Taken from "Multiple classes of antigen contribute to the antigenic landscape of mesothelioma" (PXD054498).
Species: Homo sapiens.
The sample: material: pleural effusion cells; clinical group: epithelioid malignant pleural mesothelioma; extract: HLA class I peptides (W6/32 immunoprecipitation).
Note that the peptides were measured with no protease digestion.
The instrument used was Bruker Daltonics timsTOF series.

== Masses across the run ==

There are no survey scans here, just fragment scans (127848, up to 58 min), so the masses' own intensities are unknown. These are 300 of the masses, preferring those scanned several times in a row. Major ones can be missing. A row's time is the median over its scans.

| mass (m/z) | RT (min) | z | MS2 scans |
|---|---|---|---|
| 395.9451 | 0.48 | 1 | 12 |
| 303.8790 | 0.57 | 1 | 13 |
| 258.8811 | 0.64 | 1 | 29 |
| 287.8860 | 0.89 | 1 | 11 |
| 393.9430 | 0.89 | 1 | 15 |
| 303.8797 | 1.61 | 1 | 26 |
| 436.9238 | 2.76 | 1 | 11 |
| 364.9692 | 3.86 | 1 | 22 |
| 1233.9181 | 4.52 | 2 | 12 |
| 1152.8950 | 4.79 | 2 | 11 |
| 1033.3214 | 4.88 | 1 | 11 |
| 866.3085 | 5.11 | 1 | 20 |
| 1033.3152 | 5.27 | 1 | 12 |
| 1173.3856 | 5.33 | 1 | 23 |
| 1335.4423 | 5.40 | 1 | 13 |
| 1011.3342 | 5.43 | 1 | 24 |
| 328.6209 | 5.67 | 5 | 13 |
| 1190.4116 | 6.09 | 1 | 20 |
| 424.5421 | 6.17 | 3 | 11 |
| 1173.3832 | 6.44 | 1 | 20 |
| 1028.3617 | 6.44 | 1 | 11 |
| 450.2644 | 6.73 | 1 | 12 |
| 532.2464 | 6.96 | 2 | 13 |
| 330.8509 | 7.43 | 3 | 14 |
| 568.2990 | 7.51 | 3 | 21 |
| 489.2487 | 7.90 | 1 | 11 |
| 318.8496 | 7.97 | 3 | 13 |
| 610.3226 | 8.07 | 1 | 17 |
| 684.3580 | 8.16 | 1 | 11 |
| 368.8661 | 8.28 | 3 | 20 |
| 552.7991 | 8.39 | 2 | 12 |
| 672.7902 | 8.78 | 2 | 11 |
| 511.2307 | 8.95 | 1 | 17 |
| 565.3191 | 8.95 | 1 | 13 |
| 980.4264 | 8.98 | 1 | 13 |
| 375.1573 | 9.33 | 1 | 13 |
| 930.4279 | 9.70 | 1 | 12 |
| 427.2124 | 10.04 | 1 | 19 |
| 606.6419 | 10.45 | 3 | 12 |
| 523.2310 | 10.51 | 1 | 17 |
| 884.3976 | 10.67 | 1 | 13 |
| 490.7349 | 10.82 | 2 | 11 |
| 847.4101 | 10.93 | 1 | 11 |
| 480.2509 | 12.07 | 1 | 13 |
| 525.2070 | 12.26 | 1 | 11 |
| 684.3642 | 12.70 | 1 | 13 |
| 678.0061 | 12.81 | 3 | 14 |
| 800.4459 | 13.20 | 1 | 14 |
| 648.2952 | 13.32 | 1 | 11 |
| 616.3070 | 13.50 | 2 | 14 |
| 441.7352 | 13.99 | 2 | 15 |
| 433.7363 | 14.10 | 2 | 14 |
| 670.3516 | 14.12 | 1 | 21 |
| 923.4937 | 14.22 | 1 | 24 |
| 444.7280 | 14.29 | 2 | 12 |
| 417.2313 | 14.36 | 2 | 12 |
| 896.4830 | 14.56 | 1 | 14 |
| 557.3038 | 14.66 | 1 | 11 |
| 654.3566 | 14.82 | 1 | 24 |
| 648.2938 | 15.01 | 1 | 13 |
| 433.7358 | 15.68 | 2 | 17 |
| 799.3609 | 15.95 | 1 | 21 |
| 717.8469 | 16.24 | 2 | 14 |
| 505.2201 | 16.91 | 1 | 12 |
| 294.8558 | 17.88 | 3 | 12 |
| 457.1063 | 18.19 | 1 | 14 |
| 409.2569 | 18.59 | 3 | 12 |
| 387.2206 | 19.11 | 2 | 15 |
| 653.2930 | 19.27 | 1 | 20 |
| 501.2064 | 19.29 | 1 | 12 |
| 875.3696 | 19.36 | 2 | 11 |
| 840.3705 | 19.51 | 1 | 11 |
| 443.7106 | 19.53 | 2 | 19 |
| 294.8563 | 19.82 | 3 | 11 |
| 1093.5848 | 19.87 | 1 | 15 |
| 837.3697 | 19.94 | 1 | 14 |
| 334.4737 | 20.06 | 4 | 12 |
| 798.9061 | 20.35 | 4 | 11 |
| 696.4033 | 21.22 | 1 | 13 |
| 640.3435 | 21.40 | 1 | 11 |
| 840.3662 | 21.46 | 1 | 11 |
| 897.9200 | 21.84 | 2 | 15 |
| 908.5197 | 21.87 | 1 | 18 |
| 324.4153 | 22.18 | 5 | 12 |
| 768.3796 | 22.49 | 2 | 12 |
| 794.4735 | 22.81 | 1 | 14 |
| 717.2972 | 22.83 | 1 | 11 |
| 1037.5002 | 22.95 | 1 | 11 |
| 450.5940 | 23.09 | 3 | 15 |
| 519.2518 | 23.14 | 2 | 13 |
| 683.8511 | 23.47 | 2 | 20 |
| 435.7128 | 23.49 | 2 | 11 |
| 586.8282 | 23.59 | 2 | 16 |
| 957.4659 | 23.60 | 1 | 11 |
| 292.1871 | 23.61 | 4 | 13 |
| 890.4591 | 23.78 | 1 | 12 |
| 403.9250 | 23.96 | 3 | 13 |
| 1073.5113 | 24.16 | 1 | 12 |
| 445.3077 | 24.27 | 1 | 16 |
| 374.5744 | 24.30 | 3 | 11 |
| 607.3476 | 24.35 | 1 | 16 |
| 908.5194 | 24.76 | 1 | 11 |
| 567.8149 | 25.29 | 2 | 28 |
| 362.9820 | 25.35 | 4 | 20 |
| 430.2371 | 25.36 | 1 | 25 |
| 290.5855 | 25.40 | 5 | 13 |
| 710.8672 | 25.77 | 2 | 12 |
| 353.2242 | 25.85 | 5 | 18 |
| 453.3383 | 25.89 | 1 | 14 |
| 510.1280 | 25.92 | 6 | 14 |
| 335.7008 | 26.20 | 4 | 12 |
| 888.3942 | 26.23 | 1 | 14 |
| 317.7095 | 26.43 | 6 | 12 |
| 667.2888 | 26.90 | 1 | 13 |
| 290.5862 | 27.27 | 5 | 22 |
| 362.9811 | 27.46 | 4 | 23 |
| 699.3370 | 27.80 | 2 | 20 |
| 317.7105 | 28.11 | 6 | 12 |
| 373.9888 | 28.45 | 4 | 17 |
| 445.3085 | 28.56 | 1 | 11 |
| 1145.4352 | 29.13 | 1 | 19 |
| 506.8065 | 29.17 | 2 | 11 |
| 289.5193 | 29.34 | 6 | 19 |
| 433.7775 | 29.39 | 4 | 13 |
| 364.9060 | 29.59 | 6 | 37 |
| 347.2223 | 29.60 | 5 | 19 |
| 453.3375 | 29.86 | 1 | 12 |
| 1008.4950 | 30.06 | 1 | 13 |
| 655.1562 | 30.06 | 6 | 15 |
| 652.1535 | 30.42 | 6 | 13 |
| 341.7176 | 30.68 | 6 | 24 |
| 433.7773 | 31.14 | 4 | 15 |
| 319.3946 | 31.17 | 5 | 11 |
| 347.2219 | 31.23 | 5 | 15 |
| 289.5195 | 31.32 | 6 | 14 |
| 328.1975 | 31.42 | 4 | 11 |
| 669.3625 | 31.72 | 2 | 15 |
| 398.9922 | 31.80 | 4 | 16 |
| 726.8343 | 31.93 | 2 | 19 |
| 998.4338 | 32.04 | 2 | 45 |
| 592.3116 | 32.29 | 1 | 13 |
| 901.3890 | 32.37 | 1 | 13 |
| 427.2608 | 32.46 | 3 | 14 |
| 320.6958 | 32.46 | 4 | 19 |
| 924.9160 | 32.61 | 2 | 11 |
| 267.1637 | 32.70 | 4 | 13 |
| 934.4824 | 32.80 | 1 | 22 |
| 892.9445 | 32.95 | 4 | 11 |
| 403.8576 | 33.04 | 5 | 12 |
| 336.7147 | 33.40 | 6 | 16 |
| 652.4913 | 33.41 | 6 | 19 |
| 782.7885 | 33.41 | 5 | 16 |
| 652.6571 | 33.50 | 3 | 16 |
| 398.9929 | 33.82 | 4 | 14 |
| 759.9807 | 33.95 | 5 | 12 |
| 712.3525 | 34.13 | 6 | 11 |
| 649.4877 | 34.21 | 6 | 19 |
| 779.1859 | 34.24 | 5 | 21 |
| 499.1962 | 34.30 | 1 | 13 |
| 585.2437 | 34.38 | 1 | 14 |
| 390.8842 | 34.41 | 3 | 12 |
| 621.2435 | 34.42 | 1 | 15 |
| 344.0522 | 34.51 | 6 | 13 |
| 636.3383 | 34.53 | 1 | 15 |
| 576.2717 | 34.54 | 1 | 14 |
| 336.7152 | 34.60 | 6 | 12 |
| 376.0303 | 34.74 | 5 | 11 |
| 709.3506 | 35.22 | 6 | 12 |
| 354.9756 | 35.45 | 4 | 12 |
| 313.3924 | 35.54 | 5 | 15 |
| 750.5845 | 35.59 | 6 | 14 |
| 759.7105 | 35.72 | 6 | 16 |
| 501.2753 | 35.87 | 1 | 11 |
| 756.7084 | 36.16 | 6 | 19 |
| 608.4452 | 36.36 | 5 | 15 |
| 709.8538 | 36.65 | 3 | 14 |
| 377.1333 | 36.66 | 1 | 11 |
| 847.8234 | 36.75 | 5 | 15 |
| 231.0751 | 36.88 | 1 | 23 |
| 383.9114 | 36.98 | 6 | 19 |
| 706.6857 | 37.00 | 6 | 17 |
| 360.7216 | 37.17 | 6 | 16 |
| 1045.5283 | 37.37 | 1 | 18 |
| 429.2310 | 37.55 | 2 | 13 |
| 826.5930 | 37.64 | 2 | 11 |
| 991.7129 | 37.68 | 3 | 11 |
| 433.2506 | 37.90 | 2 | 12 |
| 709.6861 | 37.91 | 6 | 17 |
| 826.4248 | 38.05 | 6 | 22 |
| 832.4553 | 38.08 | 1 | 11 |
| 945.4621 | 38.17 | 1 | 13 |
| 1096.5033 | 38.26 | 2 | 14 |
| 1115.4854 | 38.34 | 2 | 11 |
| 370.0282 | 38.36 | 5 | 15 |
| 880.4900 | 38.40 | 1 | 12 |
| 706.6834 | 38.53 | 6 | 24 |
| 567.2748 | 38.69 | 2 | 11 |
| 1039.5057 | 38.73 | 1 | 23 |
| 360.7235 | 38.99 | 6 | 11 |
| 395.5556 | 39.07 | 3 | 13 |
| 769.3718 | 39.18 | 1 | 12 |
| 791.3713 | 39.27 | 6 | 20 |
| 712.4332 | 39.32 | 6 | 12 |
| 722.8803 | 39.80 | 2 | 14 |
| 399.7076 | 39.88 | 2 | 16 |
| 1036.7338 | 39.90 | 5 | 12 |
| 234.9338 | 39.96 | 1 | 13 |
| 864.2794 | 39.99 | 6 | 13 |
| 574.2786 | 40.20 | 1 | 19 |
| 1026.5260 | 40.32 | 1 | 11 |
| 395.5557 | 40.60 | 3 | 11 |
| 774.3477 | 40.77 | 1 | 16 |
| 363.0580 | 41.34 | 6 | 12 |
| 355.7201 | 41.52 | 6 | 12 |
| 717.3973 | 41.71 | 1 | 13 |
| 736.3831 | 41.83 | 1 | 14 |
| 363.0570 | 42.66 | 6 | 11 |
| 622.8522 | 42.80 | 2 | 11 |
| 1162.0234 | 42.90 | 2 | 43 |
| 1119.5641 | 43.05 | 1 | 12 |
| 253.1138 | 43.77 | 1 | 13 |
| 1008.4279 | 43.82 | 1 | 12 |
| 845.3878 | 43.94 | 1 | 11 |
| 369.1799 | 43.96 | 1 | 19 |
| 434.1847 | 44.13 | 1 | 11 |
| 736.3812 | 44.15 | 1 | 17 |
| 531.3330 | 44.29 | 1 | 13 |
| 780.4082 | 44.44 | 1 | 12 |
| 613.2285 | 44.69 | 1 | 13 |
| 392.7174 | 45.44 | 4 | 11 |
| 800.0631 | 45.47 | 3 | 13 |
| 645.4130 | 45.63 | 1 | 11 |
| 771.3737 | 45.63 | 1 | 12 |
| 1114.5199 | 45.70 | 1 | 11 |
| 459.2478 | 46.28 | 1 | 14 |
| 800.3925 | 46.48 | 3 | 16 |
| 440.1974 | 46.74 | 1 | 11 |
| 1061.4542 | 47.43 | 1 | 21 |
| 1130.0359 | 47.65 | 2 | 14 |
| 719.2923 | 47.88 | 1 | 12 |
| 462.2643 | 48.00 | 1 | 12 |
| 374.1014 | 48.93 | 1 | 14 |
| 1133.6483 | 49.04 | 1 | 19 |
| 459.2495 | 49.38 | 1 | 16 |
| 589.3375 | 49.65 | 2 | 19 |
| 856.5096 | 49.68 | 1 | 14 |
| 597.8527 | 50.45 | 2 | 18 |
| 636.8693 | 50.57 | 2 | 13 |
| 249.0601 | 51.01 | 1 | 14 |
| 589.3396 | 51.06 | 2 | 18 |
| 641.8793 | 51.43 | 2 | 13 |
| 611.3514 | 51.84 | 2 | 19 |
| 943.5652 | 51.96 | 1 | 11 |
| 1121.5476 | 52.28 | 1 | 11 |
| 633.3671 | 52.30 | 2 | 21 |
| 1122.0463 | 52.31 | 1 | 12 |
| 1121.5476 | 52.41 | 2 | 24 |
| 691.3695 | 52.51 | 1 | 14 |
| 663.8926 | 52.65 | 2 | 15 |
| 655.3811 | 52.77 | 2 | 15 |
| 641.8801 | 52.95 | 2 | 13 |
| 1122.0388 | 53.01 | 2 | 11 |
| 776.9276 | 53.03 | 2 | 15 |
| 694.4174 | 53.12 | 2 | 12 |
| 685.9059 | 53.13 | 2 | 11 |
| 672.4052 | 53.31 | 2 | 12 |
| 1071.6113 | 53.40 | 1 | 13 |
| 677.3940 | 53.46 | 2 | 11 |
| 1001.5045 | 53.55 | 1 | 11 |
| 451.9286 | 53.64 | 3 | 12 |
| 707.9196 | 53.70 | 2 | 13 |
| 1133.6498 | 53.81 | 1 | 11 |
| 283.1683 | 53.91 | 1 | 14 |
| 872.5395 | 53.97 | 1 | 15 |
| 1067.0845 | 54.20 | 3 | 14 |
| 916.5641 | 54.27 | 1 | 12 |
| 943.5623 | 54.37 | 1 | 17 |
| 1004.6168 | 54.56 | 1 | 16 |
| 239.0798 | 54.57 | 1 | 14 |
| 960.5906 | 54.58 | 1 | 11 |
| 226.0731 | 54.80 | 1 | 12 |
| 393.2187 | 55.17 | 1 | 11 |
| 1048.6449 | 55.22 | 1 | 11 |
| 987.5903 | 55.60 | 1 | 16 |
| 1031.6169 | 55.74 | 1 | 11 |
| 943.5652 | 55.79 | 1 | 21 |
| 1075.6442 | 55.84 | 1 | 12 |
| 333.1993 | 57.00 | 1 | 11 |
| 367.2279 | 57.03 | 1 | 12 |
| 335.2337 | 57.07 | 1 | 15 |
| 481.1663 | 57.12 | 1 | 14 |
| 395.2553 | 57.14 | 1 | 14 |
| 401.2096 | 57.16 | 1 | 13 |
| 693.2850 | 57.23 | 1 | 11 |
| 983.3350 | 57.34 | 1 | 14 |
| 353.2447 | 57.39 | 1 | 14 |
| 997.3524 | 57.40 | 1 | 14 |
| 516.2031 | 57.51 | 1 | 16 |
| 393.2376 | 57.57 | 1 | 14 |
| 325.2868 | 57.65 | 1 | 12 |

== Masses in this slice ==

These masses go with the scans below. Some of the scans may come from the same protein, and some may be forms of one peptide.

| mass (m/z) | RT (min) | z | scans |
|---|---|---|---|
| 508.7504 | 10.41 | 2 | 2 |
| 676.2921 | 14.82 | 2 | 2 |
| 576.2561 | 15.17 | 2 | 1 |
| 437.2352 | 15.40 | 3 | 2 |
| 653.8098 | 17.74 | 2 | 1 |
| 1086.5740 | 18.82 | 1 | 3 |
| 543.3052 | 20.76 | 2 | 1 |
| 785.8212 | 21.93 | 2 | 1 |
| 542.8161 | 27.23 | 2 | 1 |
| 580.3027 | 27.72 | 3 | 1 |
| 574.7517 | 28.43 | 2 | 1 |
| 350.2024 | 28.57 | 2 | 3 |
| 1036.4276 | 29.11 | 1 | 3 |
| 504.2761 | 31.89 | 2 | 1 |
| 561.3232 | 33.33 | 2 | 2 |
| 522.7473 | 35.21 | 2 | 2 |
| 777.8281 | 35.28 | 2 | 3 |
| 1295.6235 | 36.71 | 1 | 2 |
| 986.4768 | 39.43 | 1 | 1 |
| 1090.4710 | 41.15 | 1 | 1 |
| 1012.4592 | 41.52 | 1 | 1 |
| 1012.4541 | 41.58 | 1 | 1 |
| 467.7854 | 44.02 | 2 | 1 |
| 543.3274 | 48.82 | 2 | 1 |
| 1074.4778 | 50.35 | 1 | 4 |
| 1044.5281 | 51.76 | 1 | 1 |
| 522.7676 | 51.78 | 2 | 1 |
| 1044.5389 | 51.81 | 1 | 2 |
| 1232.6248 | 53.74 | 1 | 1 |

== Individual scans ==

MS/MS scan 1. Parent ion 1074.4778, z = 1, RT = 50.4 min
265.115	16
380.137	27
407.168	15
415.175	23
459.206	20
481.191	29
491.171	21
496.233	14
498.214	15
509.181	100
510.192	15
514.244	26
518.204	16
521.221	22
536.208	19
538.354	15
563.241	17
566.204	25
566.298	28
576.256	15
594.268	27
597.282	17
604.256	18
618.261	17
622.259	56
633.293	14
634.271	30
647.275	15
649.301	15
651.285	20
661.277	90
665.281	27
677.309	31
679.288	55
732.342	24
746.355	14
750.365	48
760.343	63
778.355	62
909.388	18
Interpreted peaks: y5 at 566.298; b2 at 265.115; b3 at 380.137; b4 at 509.181; b5 at 622.259; b6 at 679.288; b7 at 778.355; b8 at 909.388; y6-H2O at 677.309; b4-H2O at 491.171; b5-H2O at 604.256; b6-H2O at 661.277; b7-H2O at 760.343; a4 at 481.191; a5 at 594.268; a6 at 651.285; a7 at 750.365; internal DEIG at 415.175; internal YDEI at 521.221; b4 isotope at 510.192
Best candidate: TYDEIGVMF
How sure: firm, 99%

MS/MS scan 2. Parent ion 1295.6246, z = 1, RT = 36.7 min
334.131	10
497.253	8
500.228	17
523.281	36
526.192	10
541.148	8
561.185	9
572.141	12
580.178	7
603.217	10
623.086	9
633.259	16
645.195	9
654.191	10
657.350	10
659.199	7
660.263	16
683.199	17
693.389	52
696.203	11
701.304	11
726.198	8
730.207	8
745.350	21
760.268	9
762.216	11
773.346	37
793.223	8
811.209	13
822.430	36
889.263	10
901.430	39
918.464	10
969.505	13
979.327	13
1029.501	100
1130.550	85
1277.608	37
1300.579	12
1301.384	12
Interpreted peaks: y4 at 523.281; y6 at 693.389; y7 at 822.430; y8 at 969.505; b5 at 660.263; b6 at 773.346; b7 at 901.430; b8 at 1029.501; b9 at 1130.550; a6 at 745.350; parent-H2O at 1277.608
Best candidate: YYFEGIKQTF
How sure: firm, 99%

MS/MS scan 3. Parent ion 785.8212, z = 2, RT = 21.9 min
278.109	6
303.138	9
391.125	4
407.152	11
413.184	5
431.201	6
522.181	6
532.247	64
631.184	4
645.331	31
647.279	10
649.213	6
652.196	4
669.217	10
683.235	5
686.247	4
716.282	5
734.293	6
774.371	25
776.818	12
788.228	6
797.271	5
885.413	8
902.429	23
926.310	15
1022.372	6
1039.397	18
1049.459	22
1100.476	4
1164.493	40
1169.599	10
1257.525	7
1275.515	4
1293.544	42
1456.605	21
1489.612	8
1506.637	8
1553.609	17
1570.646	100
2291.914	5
Interpreted peaks: y2 at 303.138; y3 at 431.201; y4 at 532.247; y5 at 645.331; y6 at 774.371; y7 at 902.429; y8 at 1049.459; y9 at 1164.493; y10 at 1293.544; y10++ at 647.279; y11 at 1456.605; b2 at 278.109; b3 at 407.152; b4 at 522.181; b5 at 669.217; b6 at 797.271; b7 at 926.310; b8 at 1039.397; y3-H2O at 413.184; y7-NH3 at 885.413; y10-H2O at 1275.515; b5-NH3 at 652.196; b8-NH3 at 1022.372; parent-H2O++ at 776.818; parent at 1570.646; internal DM(+15.99)Q at 391.125
Best candidate: NYEDM(+15.99)QEITQHF
How sure: firm, 99%

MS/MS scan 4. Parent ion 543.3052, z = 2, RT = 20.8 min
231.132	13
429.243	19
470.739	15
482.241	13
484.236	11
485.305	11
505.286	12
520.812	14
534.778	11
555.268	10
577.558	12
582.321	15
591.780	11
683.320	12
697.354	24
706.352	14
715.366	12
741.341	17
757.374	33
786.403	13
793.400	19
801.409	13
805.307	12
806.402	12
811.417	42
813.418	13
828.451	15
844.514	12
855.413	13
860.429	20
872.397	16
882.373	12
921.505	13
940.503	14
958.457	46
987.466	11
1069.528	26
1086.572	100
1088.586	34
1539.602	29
Interpreted peaks: y5 at 582.321; y6 at 697.354; b6 at 706.352; b7 at 793.400; b8 at 921.505; y8-NH3 at 940.503; y8-NH3++ at 470.739; parent-NH3++ at 534.778
Best candidate: KFIDTTSKF-(-0.98)
How sure: good, 90%

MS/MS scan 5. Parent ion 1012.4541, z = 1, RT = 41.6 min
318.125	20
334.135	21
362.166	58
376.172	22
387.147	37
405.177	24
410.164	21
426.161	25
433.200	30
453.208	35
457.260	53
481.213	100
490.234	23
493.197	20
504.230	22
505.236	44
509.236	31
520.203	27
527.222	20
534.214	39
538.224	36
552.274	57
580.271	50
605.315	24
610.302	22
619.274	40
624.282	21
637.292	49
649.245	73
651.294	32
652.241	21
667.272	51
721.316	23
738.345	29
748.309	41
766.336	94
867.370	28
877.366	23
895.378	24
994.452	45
Interpreted peaks: y3 at 376.172; y5 at 504.230; y6 at 651.294; b3 at 362.166; b4 at 509.236; b5 at 580.271; b6 at 637.292; b7 at 766.336; b8 at 895.378; b6-H2O at 619.274; b8-H2O at 877.366; a5 at 552.274; a7 at 738.345; parent-H2O at 994.452; internal DFA at 334.135; internal AGEE at 387.147; internal FAGE at 405.177; internal FDF at 410.164
Best candidate: VFDFAGEEV
How sure: firm, 98%

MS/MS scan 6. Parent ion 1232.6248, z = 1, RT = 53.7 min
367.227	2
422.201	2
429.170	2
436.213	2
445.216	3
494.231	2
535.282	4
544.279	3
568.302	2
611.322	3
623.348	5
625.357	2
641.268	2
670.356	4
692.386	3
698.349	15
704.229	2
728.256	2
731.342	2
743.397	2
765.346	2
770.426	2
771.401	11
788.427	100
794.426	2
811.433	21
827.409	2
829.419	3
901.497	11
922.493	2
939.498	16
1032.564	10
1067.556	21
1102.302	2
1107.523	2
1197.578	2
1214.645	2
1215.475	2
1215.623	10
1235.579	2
Interpreted peaks: y3 at 422.201; y4 at 535.282; y7 at 788.427; y8 at 901.497; y9 at 1032.564; b4 at 445.216; b7 at 698.349; b8 at 811.433; b9 at 939.498; b10 at 1067.556; y7-NH3 at 771.401; b9-NH3 at 922.493; a7 at 670.356; parent-H2O at 1214.645; parent-NH3 at 1215.623; internal LPGV at 367.227; internal PGVLQQ at 623.348
Best candidate: AEMLPGVLQQF
How sure: firm, 99%

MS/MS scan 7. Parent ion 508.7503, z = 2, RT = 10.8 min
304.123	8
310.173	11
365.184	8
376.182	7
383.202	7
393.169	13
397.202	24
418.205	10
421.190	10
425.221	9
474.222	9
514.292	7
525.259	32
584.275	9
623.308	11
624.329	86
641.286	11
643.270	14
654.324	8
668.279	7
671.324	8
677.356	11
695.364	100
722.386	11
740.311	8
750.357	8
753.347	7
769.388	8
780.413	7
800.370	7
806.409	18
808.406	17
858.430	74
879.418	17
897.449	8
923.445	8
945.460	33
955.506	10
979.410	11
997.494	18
Interpreted peaks: y2 at 310.173; y3 at 397.202; y4 at 525.259; y5 at 624.329; y6 at 695.364; y7 at 858.430; y8 at 945.460; b4 at 393.169; b8++ at 418.205; y6-H2O at 677.356; b3-H2O at 304.123; b5-H2O at 474.222; a4 at 365.184
Best candidate: ASYAVQSKY
How sure: firm, 99%

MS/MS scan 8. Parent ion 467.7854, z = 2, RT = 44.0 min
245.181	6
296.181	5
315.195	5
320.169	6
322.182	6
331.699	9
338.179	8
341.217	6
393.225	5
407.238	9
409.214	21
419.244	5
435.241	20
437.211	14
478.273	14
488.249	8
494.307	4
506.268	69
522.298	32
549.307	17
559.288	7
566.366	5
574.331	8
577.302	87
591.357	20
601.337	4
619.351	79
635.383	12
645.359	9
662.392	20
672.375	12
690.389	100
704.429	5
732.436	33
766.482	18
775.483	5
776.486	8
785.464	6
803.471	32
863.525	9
Interpreted peaks: y2 at 245.181; y5 at 566.366; y7 at 766.482; y8 at 863.525; b5 at 506.268; b6 at 577.302; b7 at 690.389; b8 at 803.471; b5-H2O at 488.249; b6-H2O at 559.288; b7-H2O at 672.375; b8-H2O at 785.464; b8-H2O++ at 393.225; a5 at 478.273; a6 at 549.307; a7 at 662.392; a8 at 775.483; internal SLH-H2O at 320.169; internal LHA at 322.182; internal SLH at 338.179; internal SLHA at 409.214; internal PSLHAL at 619.351
Best candidate: APSLHALLL
How sure: firm, 99%

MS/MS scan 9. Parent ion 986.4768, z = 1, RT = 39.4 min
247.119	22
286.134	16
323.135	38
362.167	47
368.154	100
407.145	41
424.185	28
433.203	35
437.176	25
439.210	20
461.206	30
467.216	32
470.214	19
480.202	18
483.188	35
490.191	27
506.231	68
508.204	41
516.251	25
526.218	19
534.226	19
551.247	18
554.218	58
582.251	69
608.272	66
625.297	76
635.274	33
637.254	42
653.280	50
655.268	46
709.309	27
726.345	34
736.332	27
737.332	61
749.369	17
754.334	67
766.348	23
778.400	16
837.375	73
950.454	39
Interpreted peaks: b3 at 368.154; b4 at 467.216; b5 at 582.251; b6 at 653.280; b7 at 754.334; b6-H2O at 635.274; b7-H2O at 736.332; b8-H2O at 837.375; internal VDA at 286.134; internal FVD at 362.167; internal FVDA at 433.203
Best candidate: GYFVDATTI
How sure: firm, 99%

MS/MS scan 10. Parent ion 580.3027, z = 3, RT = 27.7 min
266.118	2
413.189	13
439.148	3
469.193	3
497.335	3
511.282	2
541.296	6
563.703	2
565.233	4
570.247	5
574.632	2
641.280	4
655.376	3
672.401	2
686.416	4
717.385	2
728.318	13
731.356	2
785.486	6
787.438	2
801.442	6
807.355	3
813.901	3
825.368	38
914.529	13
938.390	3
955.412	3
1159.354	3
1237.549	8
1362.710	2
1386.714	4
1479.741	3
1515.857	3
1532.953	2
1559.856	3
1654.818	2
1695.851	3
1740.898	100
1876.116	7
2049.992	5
Interpreted peaks: y5 at 570.247; y6 at 641.280; y7 at 728.318; y8 at 825.368; y8++ at 413.189; y12 at 1237.549; b6 at 686.416; b7 at 785.486; b8 at 914.529; y8-H2O at 807.355; b10-NH3++ at 541.296; b14-NH3++ at 731.356; parent-NH3+++ at 574.632; internal AGH at 266.118; internal GHDE at 439.148; internal PSAGHD at 565.233
Best candidate: IFIKPSVEPSAGHDEL
How sure: good, 90%

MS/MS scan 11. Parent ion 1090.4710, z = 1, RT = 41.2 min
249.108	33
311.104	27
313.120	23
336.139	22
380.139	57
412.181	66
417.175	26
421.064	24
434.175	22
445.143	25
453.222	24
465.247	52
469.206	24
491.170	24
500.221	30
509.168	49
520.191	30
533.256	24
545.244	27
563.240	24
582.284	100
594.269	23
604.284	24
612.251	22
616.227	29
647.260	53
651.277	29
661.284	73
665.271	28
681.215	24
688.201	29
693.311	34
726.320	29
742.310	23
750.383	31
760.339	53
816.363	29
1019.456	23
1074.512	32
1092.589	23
Compared with scan 1, the neutral mass is about 15.99 Da heavier. Shared peaks include scan 1's b3 and b4. Shifted by that mass: that scan's y5 to 582.284.
Interpreted peaks: y2 at 313.120; y3 at 412.181; y4 at 469.206; y5 at 582.284; b3 at 380.139; b4 at 509.168; y6-H2O at 693.311; b4-H2O at 491.170; b6-H2O at 661.284; b7-H2O at 760.339
Best candidate: TYDEIGVM(+15.99)F
How sure: firm, 99%

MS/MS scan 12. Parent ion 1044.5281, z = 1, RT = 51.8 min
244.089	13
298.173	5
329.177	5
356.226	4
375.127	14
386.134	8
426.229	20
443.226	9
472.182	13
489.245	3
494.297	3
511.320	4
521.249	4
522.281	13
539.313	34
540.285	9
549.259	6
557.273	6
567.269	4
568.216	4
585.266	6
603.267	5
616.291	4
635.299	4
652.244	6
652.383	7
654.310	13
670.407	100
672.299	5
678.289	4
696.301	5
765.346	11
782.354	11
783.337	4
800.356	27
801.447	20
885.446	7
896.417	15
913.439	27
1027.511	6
Interpreted peaks: y6 at 670.407; y7 at 801.447; b2 at 244.089; b3 at 375.127; b4 at 472.182; b5 at 585.266; b6 at 672.299; b7 at 800.356; b8 at 913.439; b7-H2O at 782.354; b7-NH3 at 783.337; b8-NH3 at 896.417; a5 at 557.273; a8 at 885.446; parent-NH3 at 1027.511; internal PIS at 298.173; internal ISQ at 329.177; internal PISQ at 426.229; internal PISQL at 539.313
Best candidate: NEMPISQLL
How sure: firm, 99%

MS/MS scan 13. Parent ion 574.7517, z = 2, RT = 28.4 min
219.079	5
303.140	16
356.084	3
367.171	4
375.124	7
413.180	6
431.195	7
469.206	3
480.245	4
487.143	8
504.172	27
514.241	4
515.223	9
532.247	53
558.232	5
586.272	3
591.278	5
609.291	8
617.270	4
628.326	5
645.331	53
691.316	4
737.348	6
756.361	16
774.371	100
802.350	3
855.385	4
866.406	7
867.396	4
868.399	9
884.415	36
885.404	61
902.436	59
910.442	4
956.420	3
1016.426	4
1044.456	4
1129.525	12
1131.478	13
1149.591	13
Compared with scan 3, this peptide measures about 422.14 Da lighter. Shared peaks include that scan's y2, y3, y4, y5, y6 and y7. Shifted by that mass: that scan's b6 to 375.124 (b3 here), b7 to 504.172 (b4 here), b8 to 617.270 (b5 here).
Interpreted peaks: y2 at 303.140; y3 at 431.195; y4 at 532.247; y5 at 645.331; y6 at 774.371; y7 at 902.436; b3 at 375.124; b4 at 504.172; b5 at 617.270; y4-H2O at 514.241; y4-NH3 at 515.223; y5-NH3 at 628.326; y6-H2O at 756.361; y7-H2O at 884.415; y7-NH3 at 885.404; y8-NH3 at 1016.426; b4-NH3 at 487.143; a2 at 219.079; internal TQH at 367.171; internal ITQH at 480.245
Best candidate: DMQEITQHF
How sure: firm, 99%

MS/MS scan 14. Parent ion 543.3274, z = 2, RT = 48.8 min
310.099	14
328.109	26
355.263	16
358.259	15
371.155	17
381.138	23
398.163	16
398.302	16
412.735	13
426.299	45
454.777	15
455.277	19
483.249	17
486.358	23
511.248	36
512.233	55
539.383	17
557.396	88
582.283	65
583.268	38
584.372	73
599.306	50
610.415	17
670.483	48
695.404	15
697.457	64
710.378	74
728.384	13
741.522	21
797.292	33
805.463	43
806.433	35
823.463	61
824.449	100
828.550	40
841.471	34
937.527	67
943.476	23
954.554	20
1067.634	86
Interpreted peaks: y3 at 358.259; y4 at 486.358; y5 at 557.396; y6 at 670.483; y7 at 741.522; y8 at 828.550; b7 at 728.384; b8 at 841.471; b9 at 954.554; b3-NH3 at 328.109; b4-H2O at 398.163; b5-H2O at 511.248; b5-NH3 at 512.233; b6-H2O at 582.283; b6-NH3 at 583.268; b7-H2O at 710.378; b8-H2O at 823.463; b8-NH3 at 824.449; b8-NH3++ at 412.735; b9-NH3 at 937.527; internal KLL at 355.263; internal LAKL at 426.299
Best candidate: QESALAKLLL
How sure: firm, 99%

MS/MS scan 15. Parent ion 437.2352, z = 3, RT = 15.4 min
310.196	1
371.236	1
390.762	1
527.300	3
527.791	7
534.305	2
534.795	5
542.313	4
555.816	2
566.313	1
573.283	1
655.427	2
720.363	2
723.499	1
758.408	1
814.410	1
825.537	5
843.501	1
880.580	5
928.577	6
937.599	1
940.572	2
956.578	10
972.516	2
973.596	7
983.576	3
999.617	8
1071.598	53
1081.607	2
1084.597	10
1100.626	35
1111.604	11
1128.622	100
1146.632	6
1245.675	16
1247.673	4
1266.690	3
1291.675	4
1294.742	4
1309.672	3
Interpreted peaks: b3 at 371.236; b5 at 655.427; b7 at 825.537; b8 at 956.578; b9 at 1071.598; b10 at 1128.622; b9-H2O++ at 527.300; b9-NH3++ at 527.791; b10-NH3 at 1111.604; b10-H2O++ at 555.816; a8 at 928.577; a10 at 1100.626
Best candidate: RTLKRLGMDGY
How sure: firm, 98%

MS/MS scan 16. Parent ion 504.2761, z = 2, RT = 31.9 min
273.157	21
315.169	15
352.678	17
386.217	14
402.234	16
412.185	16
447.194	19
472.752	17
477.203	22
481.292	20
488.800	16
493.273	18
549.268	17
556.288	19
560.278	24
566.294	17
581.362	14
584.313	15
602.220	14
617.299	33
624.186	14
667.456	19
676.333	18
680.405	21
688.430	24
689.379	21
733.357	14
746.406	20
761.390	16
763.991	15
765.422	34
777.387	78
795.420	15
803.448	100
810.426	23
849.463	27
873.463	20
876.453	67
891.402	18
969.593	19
Interpreted peaks: y6 at 688.430; y7 at 803.448; y7++ at 402.234; b6 at 676.333; b7 at 777.387; b8 at 876.453
Best candidate: GFDTRVTVL
How sure: good, 95%

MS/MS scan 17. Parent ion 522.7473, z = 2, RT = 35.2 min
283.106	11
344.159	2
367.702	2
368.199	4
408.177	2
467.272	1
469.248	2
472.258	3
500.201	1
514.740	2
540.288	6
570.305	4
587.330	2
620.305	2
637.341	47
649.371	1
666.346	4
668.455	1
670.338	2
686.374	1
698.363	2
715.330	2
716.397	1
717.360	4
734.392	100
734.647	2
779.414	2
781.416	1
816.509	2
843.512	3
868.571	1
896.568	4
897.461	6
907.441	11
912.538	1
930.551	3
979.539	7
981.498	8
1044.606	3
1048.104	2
Interpreted peaks: y3 at 469.248; y4 at 540.288; y5 at 637.341; y6 at 734.392; y6++ at 367.702; y7 at 897.461; y5-NH3 at 620.305; y6-NH3 at 717.360; b3-CH4SO at 344.159; a2 at 283.106; internal PAFR at 472.258
Best candidate: M(+15.99)YPPAFRF
How sure: firm, 99%

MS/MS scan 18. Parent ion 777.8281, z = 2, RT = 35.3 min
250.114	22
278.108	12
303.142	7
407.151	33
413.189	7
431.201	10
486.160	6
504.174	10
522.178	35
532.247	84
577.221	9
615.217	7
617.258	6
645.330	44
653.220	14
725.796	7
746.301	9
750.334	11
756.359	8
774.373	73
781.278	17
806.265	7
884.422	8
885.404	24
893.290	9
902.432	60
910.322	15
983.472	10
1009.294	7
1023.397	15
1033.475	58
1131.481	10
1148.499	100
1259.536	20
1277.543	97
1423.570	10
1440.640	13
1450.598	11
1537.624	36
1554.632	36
Relative to scan 3, the neutral mass is about 15.99 Da lighter. Recurring here: scan 3's b3, b4, y2, y3, y4, y5, y6 and y7. Moved by the same mass: that scan's b5 to 653.220, b6 to 781.278, b7 to 910.322, b8 to 1023.397, y8 to 1033.475.
Interpreted peaks: y2 at 303.142; y3 at 431.201; y4 at 532.247; y5 at 645.330; y6 at 774.373; y7 at 902.432; y8 at 1033.475; y9 at 1148.499; y10 at 1277.543; b2 at 278.108; b3 at 407.151; b4 at 522.178; b5 at 653.220; b6 at 781.278; b7 at 910.322; b8 at 1023.397; y3-H2O at 413.189; y6-H2O at 756.359; y7-H2O at 884.422; y7-NH3 at 885.404; y9-NH3 at 1131.481; y10-H2O at 1259.536; y11-NH3 at 1423.570; b4-H2O at 504.174; b7-NH3 at 893.290; a2 at 250.114; parent at 1554.632
Best candidate: NYEDMQEITQHF
How sure: firm, 99%

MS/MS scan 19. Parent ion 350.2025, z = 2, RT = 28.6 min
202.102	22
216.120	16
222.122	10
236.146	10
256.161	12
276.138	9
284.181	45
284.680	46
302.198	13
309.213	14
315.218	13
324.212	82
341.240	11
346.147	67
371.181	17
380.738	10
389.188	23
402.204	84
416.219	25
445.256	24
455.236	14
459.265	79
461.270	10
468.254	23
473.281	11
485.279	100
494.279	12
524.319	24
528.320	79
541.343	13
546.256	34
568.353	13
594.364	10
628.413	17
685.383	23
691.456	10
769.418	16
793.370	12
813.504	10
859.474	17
Interpreted peaks: nothing assigned
Best candidate: none found

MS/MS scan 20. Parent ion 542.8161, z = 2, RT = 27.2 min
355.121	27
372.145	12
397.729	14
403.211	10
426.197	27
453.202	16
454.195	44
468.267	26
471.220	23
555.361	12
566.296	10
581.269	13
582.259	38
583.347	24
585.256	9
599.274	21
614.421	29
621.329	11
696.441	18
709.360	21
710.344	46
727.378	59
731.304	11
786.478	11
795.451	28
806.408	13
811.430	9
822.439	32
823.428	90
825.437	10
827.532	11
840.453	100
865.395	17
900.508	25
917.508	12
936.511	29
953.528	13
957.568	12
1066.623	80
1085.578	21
Interpreted peaks: y5 at 614.421; y7 at 827.532; b3 at 372.145; b4 at 471.220; b5 at 599.274; b6 at 727.378; b7 at 840.453; b8 at 953.528; b3-NH3 at 355.121; b4-H2O at 453.202; b4-NH3 at 454.195; b5-H2O at 581.269; b5-NH3 at 582.259; b6-H2O at 709.360; b6-NH3 at 710.344; b7-H2O at 822.439; b7-NH3 at 823.428; b8-NH3 at 936.511; b8-H2O++ at 468.267
Best candidate: QENVQKIIL
How sure: firm, 99%

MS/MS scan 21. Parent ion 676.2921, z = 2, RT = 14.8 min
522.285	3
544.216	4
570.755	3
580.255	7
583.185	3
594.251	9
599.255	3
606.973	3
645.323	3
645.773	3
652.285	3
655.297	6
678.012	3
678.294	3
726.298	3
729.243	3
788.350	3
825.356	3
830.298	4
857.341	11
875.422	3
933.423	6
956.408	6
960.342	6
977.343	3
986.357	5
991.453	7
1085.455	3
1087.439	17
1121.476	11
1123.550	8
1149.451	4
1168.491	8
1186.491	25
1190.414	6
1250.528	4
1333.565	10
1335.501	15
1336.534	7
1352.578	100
Interpreted peaks: y4 at 522.285; y7 at 875.422; y9 at 1121.476; y10 at 1250.528; b7 at 830.298; b9 at 1087.439; b9++ at 544.216; b10 at 1186.491; b10-H2O at 1168.491
Best candidate: TEMDSHEEKVF
How sure: firm, 99%

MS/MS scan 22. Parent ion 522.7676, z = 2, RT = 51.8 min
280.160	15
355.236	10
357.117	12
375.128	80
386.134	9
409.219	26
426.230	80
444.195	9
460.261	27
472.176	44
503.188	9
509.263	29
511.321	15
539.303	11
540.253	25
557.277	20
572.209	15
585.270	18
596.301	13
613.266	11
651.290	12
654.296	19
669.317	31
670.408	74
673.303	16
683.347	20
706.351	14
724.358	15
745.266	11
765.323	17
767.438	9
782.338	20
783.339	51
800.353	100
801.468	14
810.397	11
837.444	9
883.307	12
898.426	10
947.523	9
Same neutral mass as scan 12, at another charge and at about the same time. Shared peaks include scan 12's b3, b4, b5, b7 and y6.
Interpreted peaks: y4 at 460.261; y6 at 670.408; y7 at 801.468; b3 at 375.128; b4 at 472.176; b5 at 585.270; b7 at 800.353; y3-H2O at 355.236; b3-H2O at 357.117; b6-H2O at 654.296; b7-H2O at 782.338; b7-NH3 at 783.339; a5 at 557.277; internal PISQ at 426.230
Best candidate: NEMPISQLL
How sure: firm, 99%

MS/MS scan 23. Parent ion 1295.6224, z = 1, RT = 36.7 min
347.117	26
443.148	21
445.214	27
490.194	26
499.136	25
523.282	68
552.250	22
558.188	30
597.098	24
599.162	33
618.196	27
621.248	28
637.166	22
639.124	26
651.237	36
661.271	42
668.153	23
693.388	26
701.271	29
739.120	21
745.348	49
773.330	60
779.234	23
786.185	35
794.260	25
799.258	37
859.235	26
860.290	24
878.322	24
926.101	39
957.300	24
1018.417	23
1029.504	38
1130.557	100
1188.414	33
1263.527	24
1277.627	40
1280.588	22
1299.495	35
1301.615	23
The same precursor as scan 2 and at about the same time. The peaks in common include scan 2's b6, b8, b9, y4 and y6.
Interpreted peaks: y4 at 523.282; y6 at 693.388; b6 at 773.330; b8 at 1029.504; b9 at 1130.557; a6 at 745.348; parent-H2O at 1277.627
Best candidate: YYFEGIKQTF
How sure: good, 90%

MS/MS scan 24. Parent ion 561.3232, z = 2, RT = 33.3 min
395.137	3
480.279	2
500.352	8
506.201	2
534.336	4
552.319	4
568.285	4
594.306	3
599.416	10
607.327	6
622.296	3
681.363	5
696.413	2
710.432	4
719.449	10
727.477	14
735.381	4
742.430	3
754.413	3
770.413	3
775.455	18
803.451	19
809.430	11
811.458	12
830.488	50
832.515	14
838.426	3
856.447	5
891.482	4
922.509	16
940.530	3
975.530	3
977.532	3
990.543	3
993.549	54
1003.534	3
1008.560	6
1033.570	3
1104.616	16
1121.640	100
Interpreted peaks: y4 at 500.352; y5 at 599.416; y6 at 727.477; y7 at 830.488; y8 at 993.549; b5 at 622.296; b6 at 735.381; b7 at 891.482; b8 at 990.543; b4-NH3 at 506.201; a5 at 594.306; parent-H2O++ at 552.319; parent at 1121.640; internal YCQ at 395.137
Best candidate: KYCQVIRVI
How sure: firm, 99%

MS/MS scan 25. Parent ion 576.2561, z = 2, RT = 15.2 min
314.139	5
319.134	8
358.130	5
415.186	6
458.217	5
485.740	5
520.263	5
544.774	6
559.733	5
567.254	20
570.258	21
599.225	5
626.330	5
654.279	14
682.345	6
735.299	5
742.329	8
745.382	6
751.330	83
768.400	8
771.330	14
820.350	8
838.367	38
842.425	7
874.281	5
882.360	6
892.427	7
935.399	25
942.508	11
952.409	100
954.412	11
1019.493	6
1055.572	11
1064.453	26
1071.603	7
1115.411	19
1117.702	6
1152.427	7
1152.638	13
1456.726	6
Interpreted peaks: y2 at 319.134; y4 at 567.254; y5 at 654.279; y6 at 751.330; y7 at 838.367; y8 at 952.409; b3 at 314.139; y7-H2O at 820.350; y8-NH3 at 935.399; internal PSTFH at 570.258
Best candidate: AQNSPSTFHY
How sure: firm, 99%

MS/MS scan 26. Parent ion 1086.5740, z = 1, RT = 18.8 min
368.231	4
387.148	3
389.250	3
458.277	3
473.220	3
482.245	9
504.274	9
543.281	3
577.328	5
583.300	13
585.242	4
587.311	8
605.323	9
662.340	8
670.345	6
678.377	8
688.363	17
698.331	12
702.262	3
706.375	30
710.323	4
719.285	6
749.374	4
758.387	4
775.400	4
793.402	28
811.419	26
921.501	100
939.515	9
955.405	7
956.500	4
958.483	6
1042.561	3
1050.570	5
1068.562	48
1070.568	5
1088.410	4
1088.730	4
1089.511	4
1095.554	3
Relative to scan 4, the neutral mass is about 0.97 Da heavier. Recurring here: scan 4's b7 and b8. Moved by the same mass: scan 4's y5 to 583.300, y6 to 698.331.
Interpreted peaks: y4 at 482.245; y5 at 583.300; y6 at 698.331; y7 at 811.419; y8 at 958.483; b3 at 389.250; b4 at 504.274; b5 at 605.323; b6 at 706.375; b7 at 793.402; b8 at 921.501; b5-H2O at 587.311; b6-H2O at 688.363; b7-H2O at 775.400; a5 at 577.328; a6 at 678.377; parent-H2O at 1068.562
Best candidate: KFIDTTSKF
How sure: firm, 99%

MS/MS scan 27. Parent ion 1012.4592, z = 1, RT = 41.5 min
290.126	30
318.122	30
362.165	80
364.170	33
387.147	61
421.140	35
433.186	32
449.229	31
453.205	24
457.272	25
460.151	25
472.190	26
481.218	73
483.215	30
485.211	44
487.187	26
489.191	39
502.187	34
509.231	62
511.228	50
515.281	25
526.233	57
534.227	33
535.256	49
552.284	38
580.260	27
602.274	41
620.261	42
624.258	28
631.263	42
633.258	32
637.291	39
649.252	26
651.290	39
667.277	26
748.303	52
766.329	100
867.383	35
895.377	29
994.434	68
The same precursor as scan 5 and at about the same time. Recurring here: that scan's b3, b4, b5, b6, b7, b8 and y6.
Interpreted peaks: y4 at 433.186; y6 at 651.290; b3 at 362.165; b4 at 509.231; b5 at 580.260; b6 at 637.291; b7 at 766.329; b8 at 895.377; a8 at 867.383; parent-H2O at 994.434; internal AGEE at 387.147
Best candidate: VFDFAGEEV
How sure: firm, 98%

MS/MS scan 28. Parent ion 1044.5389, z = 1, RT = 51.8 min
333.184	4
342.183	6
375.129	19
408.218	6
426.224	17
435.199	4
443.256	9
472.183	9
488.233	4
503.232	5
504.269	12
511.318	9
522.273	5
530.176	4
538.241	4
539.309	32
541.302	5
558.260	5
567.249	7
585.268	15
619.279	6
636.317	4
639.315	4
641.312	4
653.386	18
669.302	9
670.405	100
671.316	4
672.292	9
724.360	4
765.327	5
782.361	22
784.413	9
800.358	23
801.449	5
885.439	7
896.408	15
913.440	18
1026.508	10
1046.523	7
The same precursor as scan 12 and at about the same time. The peaks in common include scan 12's b3, b4, b5, b6, b7, b8, y6 and y7.
Interpreted peaks: y6 at 670.405; y7 at 801.449; b3 at 375.129; b4 at 472.183; b5 at 585.268; b6 at 672.292; b7 at 800.358; b8 at 913.440; y4-NH3 at 443.256; y6-NH3 at 653.386; y7-NH3 at 784.413; b5-H2O at 567.249; b8-NH3 at 896.408; a8 at 885.439; parent-H2O at 1026.508; internal MPI at 342.183; internal PISQL at 539.309
Best candidate: NEMPISQLL
How sure: firm, 99%

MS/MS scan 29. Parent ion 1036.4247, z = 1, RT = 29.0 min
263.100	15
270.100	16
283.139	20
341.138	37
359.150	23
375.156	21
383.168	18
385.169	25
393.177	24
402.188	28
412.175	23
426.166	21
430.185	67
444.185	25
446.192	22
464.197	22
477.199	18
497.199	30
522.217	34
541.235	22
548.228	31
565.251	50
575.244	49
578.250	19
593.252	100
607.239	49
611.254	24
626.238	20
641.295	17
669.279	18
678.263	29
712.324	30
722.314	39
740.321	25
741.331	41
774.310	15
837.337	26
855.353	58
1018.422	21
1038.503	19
Interpreted peaks: y3 at 444.185; y4 at 607.239; y5 at 678.263; b4 at 359.150; b5 at 430.185; b6 at 593.252; b7 at 740.321; b8 at 855.353; y3-H2O at 426.166; b4-H2O at 341.138; b5-H2O at 412.175; b6-H2O at 575.244; b7-H2O at 722.314; b8-H2O at 837.337; a6 at 565.251; a7 at 712.324; parent-H2O at 1018.422; internal FD at 263.100; internal SAAY at 393.177; internal AYFD at 497.199
Best candidate: AESAAYFDY
How sure: firm, 99%

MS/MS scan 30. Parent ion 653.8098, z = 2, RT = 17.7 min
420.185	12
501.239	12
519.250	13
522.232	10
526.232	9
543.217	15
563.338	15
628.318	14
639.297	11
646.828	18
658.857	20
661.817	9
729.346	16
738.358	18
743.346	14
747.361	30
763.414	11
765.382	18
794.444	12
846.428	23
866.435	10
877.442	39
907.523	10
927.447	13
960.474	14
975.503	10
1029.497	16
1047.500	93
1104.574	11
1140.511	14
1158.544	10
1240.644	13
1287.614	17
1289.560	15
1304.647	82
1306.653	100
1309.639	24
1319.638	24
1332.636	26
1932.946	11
Interpreted peaks: y3 at 420.185; y4 at 519.250; y6 at 747.361; y7 at 846.428; y8 at 960.474; y9 at 1047.500; y4-H2O at 501.239; y6-H2O at 729.346; y9-H2O at 1029.497; y10-NH3 at 1158.544; b5-NH3 at 543.217
Best candidate: MQSNVEVVHTY
How sure: firm, 99%

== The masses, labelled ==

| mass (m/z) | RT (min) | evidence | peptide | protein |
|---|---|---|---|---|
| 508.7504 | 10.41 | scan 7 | ASYAVQSKY | MSN |
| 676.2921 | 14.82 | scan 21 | TEMDSHEEKVF | ARCN1 |
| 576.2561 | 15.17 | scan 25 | AQNSPSTFHY | NF1 |
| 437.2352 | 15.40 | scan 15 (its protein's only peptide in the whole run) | RTLKRLGMDGY | LYZ (rests on one peptide) |
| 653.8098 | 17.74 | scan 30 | MQSNVEVVHTY | NDRG1 |
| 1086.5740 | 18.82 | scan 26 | KFIDTTSKF | RPL3 (or a close relative) |
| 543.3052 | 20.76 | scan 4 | KFIDTTSKF-(-0.98) | RPL3 (or a close relative) |
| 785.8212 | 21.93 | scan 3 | NYEDM(+15.99)QEITQHF | NDRG1 |
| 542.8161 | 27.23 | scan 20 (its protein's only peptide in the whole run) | QENVQKIIL | C9orf72 (rests on one peptide) |
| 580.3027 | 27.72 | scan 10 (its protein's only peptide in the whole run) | IFIKPSVEPSAGHDEL | SDF2L1 (rests on one peptide) |
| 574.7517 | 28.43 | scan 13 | DMQEITQHF | NDRG1 (or a close relative) |
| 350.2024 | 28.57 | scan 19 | no label | - |
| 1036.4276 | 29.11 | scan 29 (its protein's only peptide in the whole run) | AESAAYFDY | NDFIP1 (rests on one peptide) |
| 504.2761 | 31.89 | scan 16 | GFDTRVTVL | PFKL |
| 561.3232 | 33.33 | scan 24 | KYCQVIRVI | RPL3 |
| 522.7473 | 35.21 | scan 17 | M(+15.99)YPPAFRF | TBXAS1 |
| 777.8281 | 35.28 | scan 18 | NYEDMQEITQHF | NDRG1 |
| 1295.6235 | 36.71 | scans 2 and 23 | YYFEGIKQTF | AHSA1 |
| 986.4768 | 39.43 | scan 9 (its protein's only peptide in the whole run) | GYFVDATTI | PCGF1 (rests on one peptide) |
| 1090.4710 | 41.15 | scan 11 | TYDEIGVM(+15.99)F | ADCY3 |
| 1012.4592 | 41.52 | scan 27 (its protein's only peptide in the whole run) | VFDFAGEEV | CFDP1 (rests on one peptide) |
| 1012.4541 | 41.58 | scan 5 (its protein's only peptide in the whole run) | VFDFAGEEV | CFDP1 (rests on one peptide) |
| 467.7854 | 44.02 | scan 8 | APSLHALLL | GIMAP8 |
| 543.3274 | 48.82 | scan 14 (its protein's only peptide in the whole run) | QESALAKLLL | TMEM176A (rests on one peptide) |
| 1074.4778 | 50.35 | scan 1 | TYDEIGVMF | ADCY3 |
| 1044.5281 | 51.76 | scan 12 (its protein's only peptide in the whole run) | NEMPISQLL | TIMD4 (rests on one peptide) |
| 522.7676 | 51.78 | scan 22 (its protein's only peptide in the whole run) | NEMPISQLL | TIMD4 (rests on one peptide) |
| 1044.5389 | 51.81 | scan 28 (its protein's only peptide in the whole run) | NEMPISQLL | TIMD4 (rests on one peptide) |
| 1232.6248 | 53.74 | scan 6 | AEMLPGVLQQF | NDRG1 |

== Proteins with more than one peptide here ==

- Scans 3, 6, 13, 18 and 30: 4 peptides of Protein NDRG1 (NDRG1, Q92597). These scans cover residues 78-89, 119-129 and 201-211 of its 394 residues. 1 of the peptides could also come from a close relative.
- Scans 4, 24 and 26: 2 peptides of Large ribosomal subunit protein uL3 (RPL3, P39023). These scans cover residues 155-163 and 366-374 of its 403 residues. 1 of the peptides could also come from a close relative.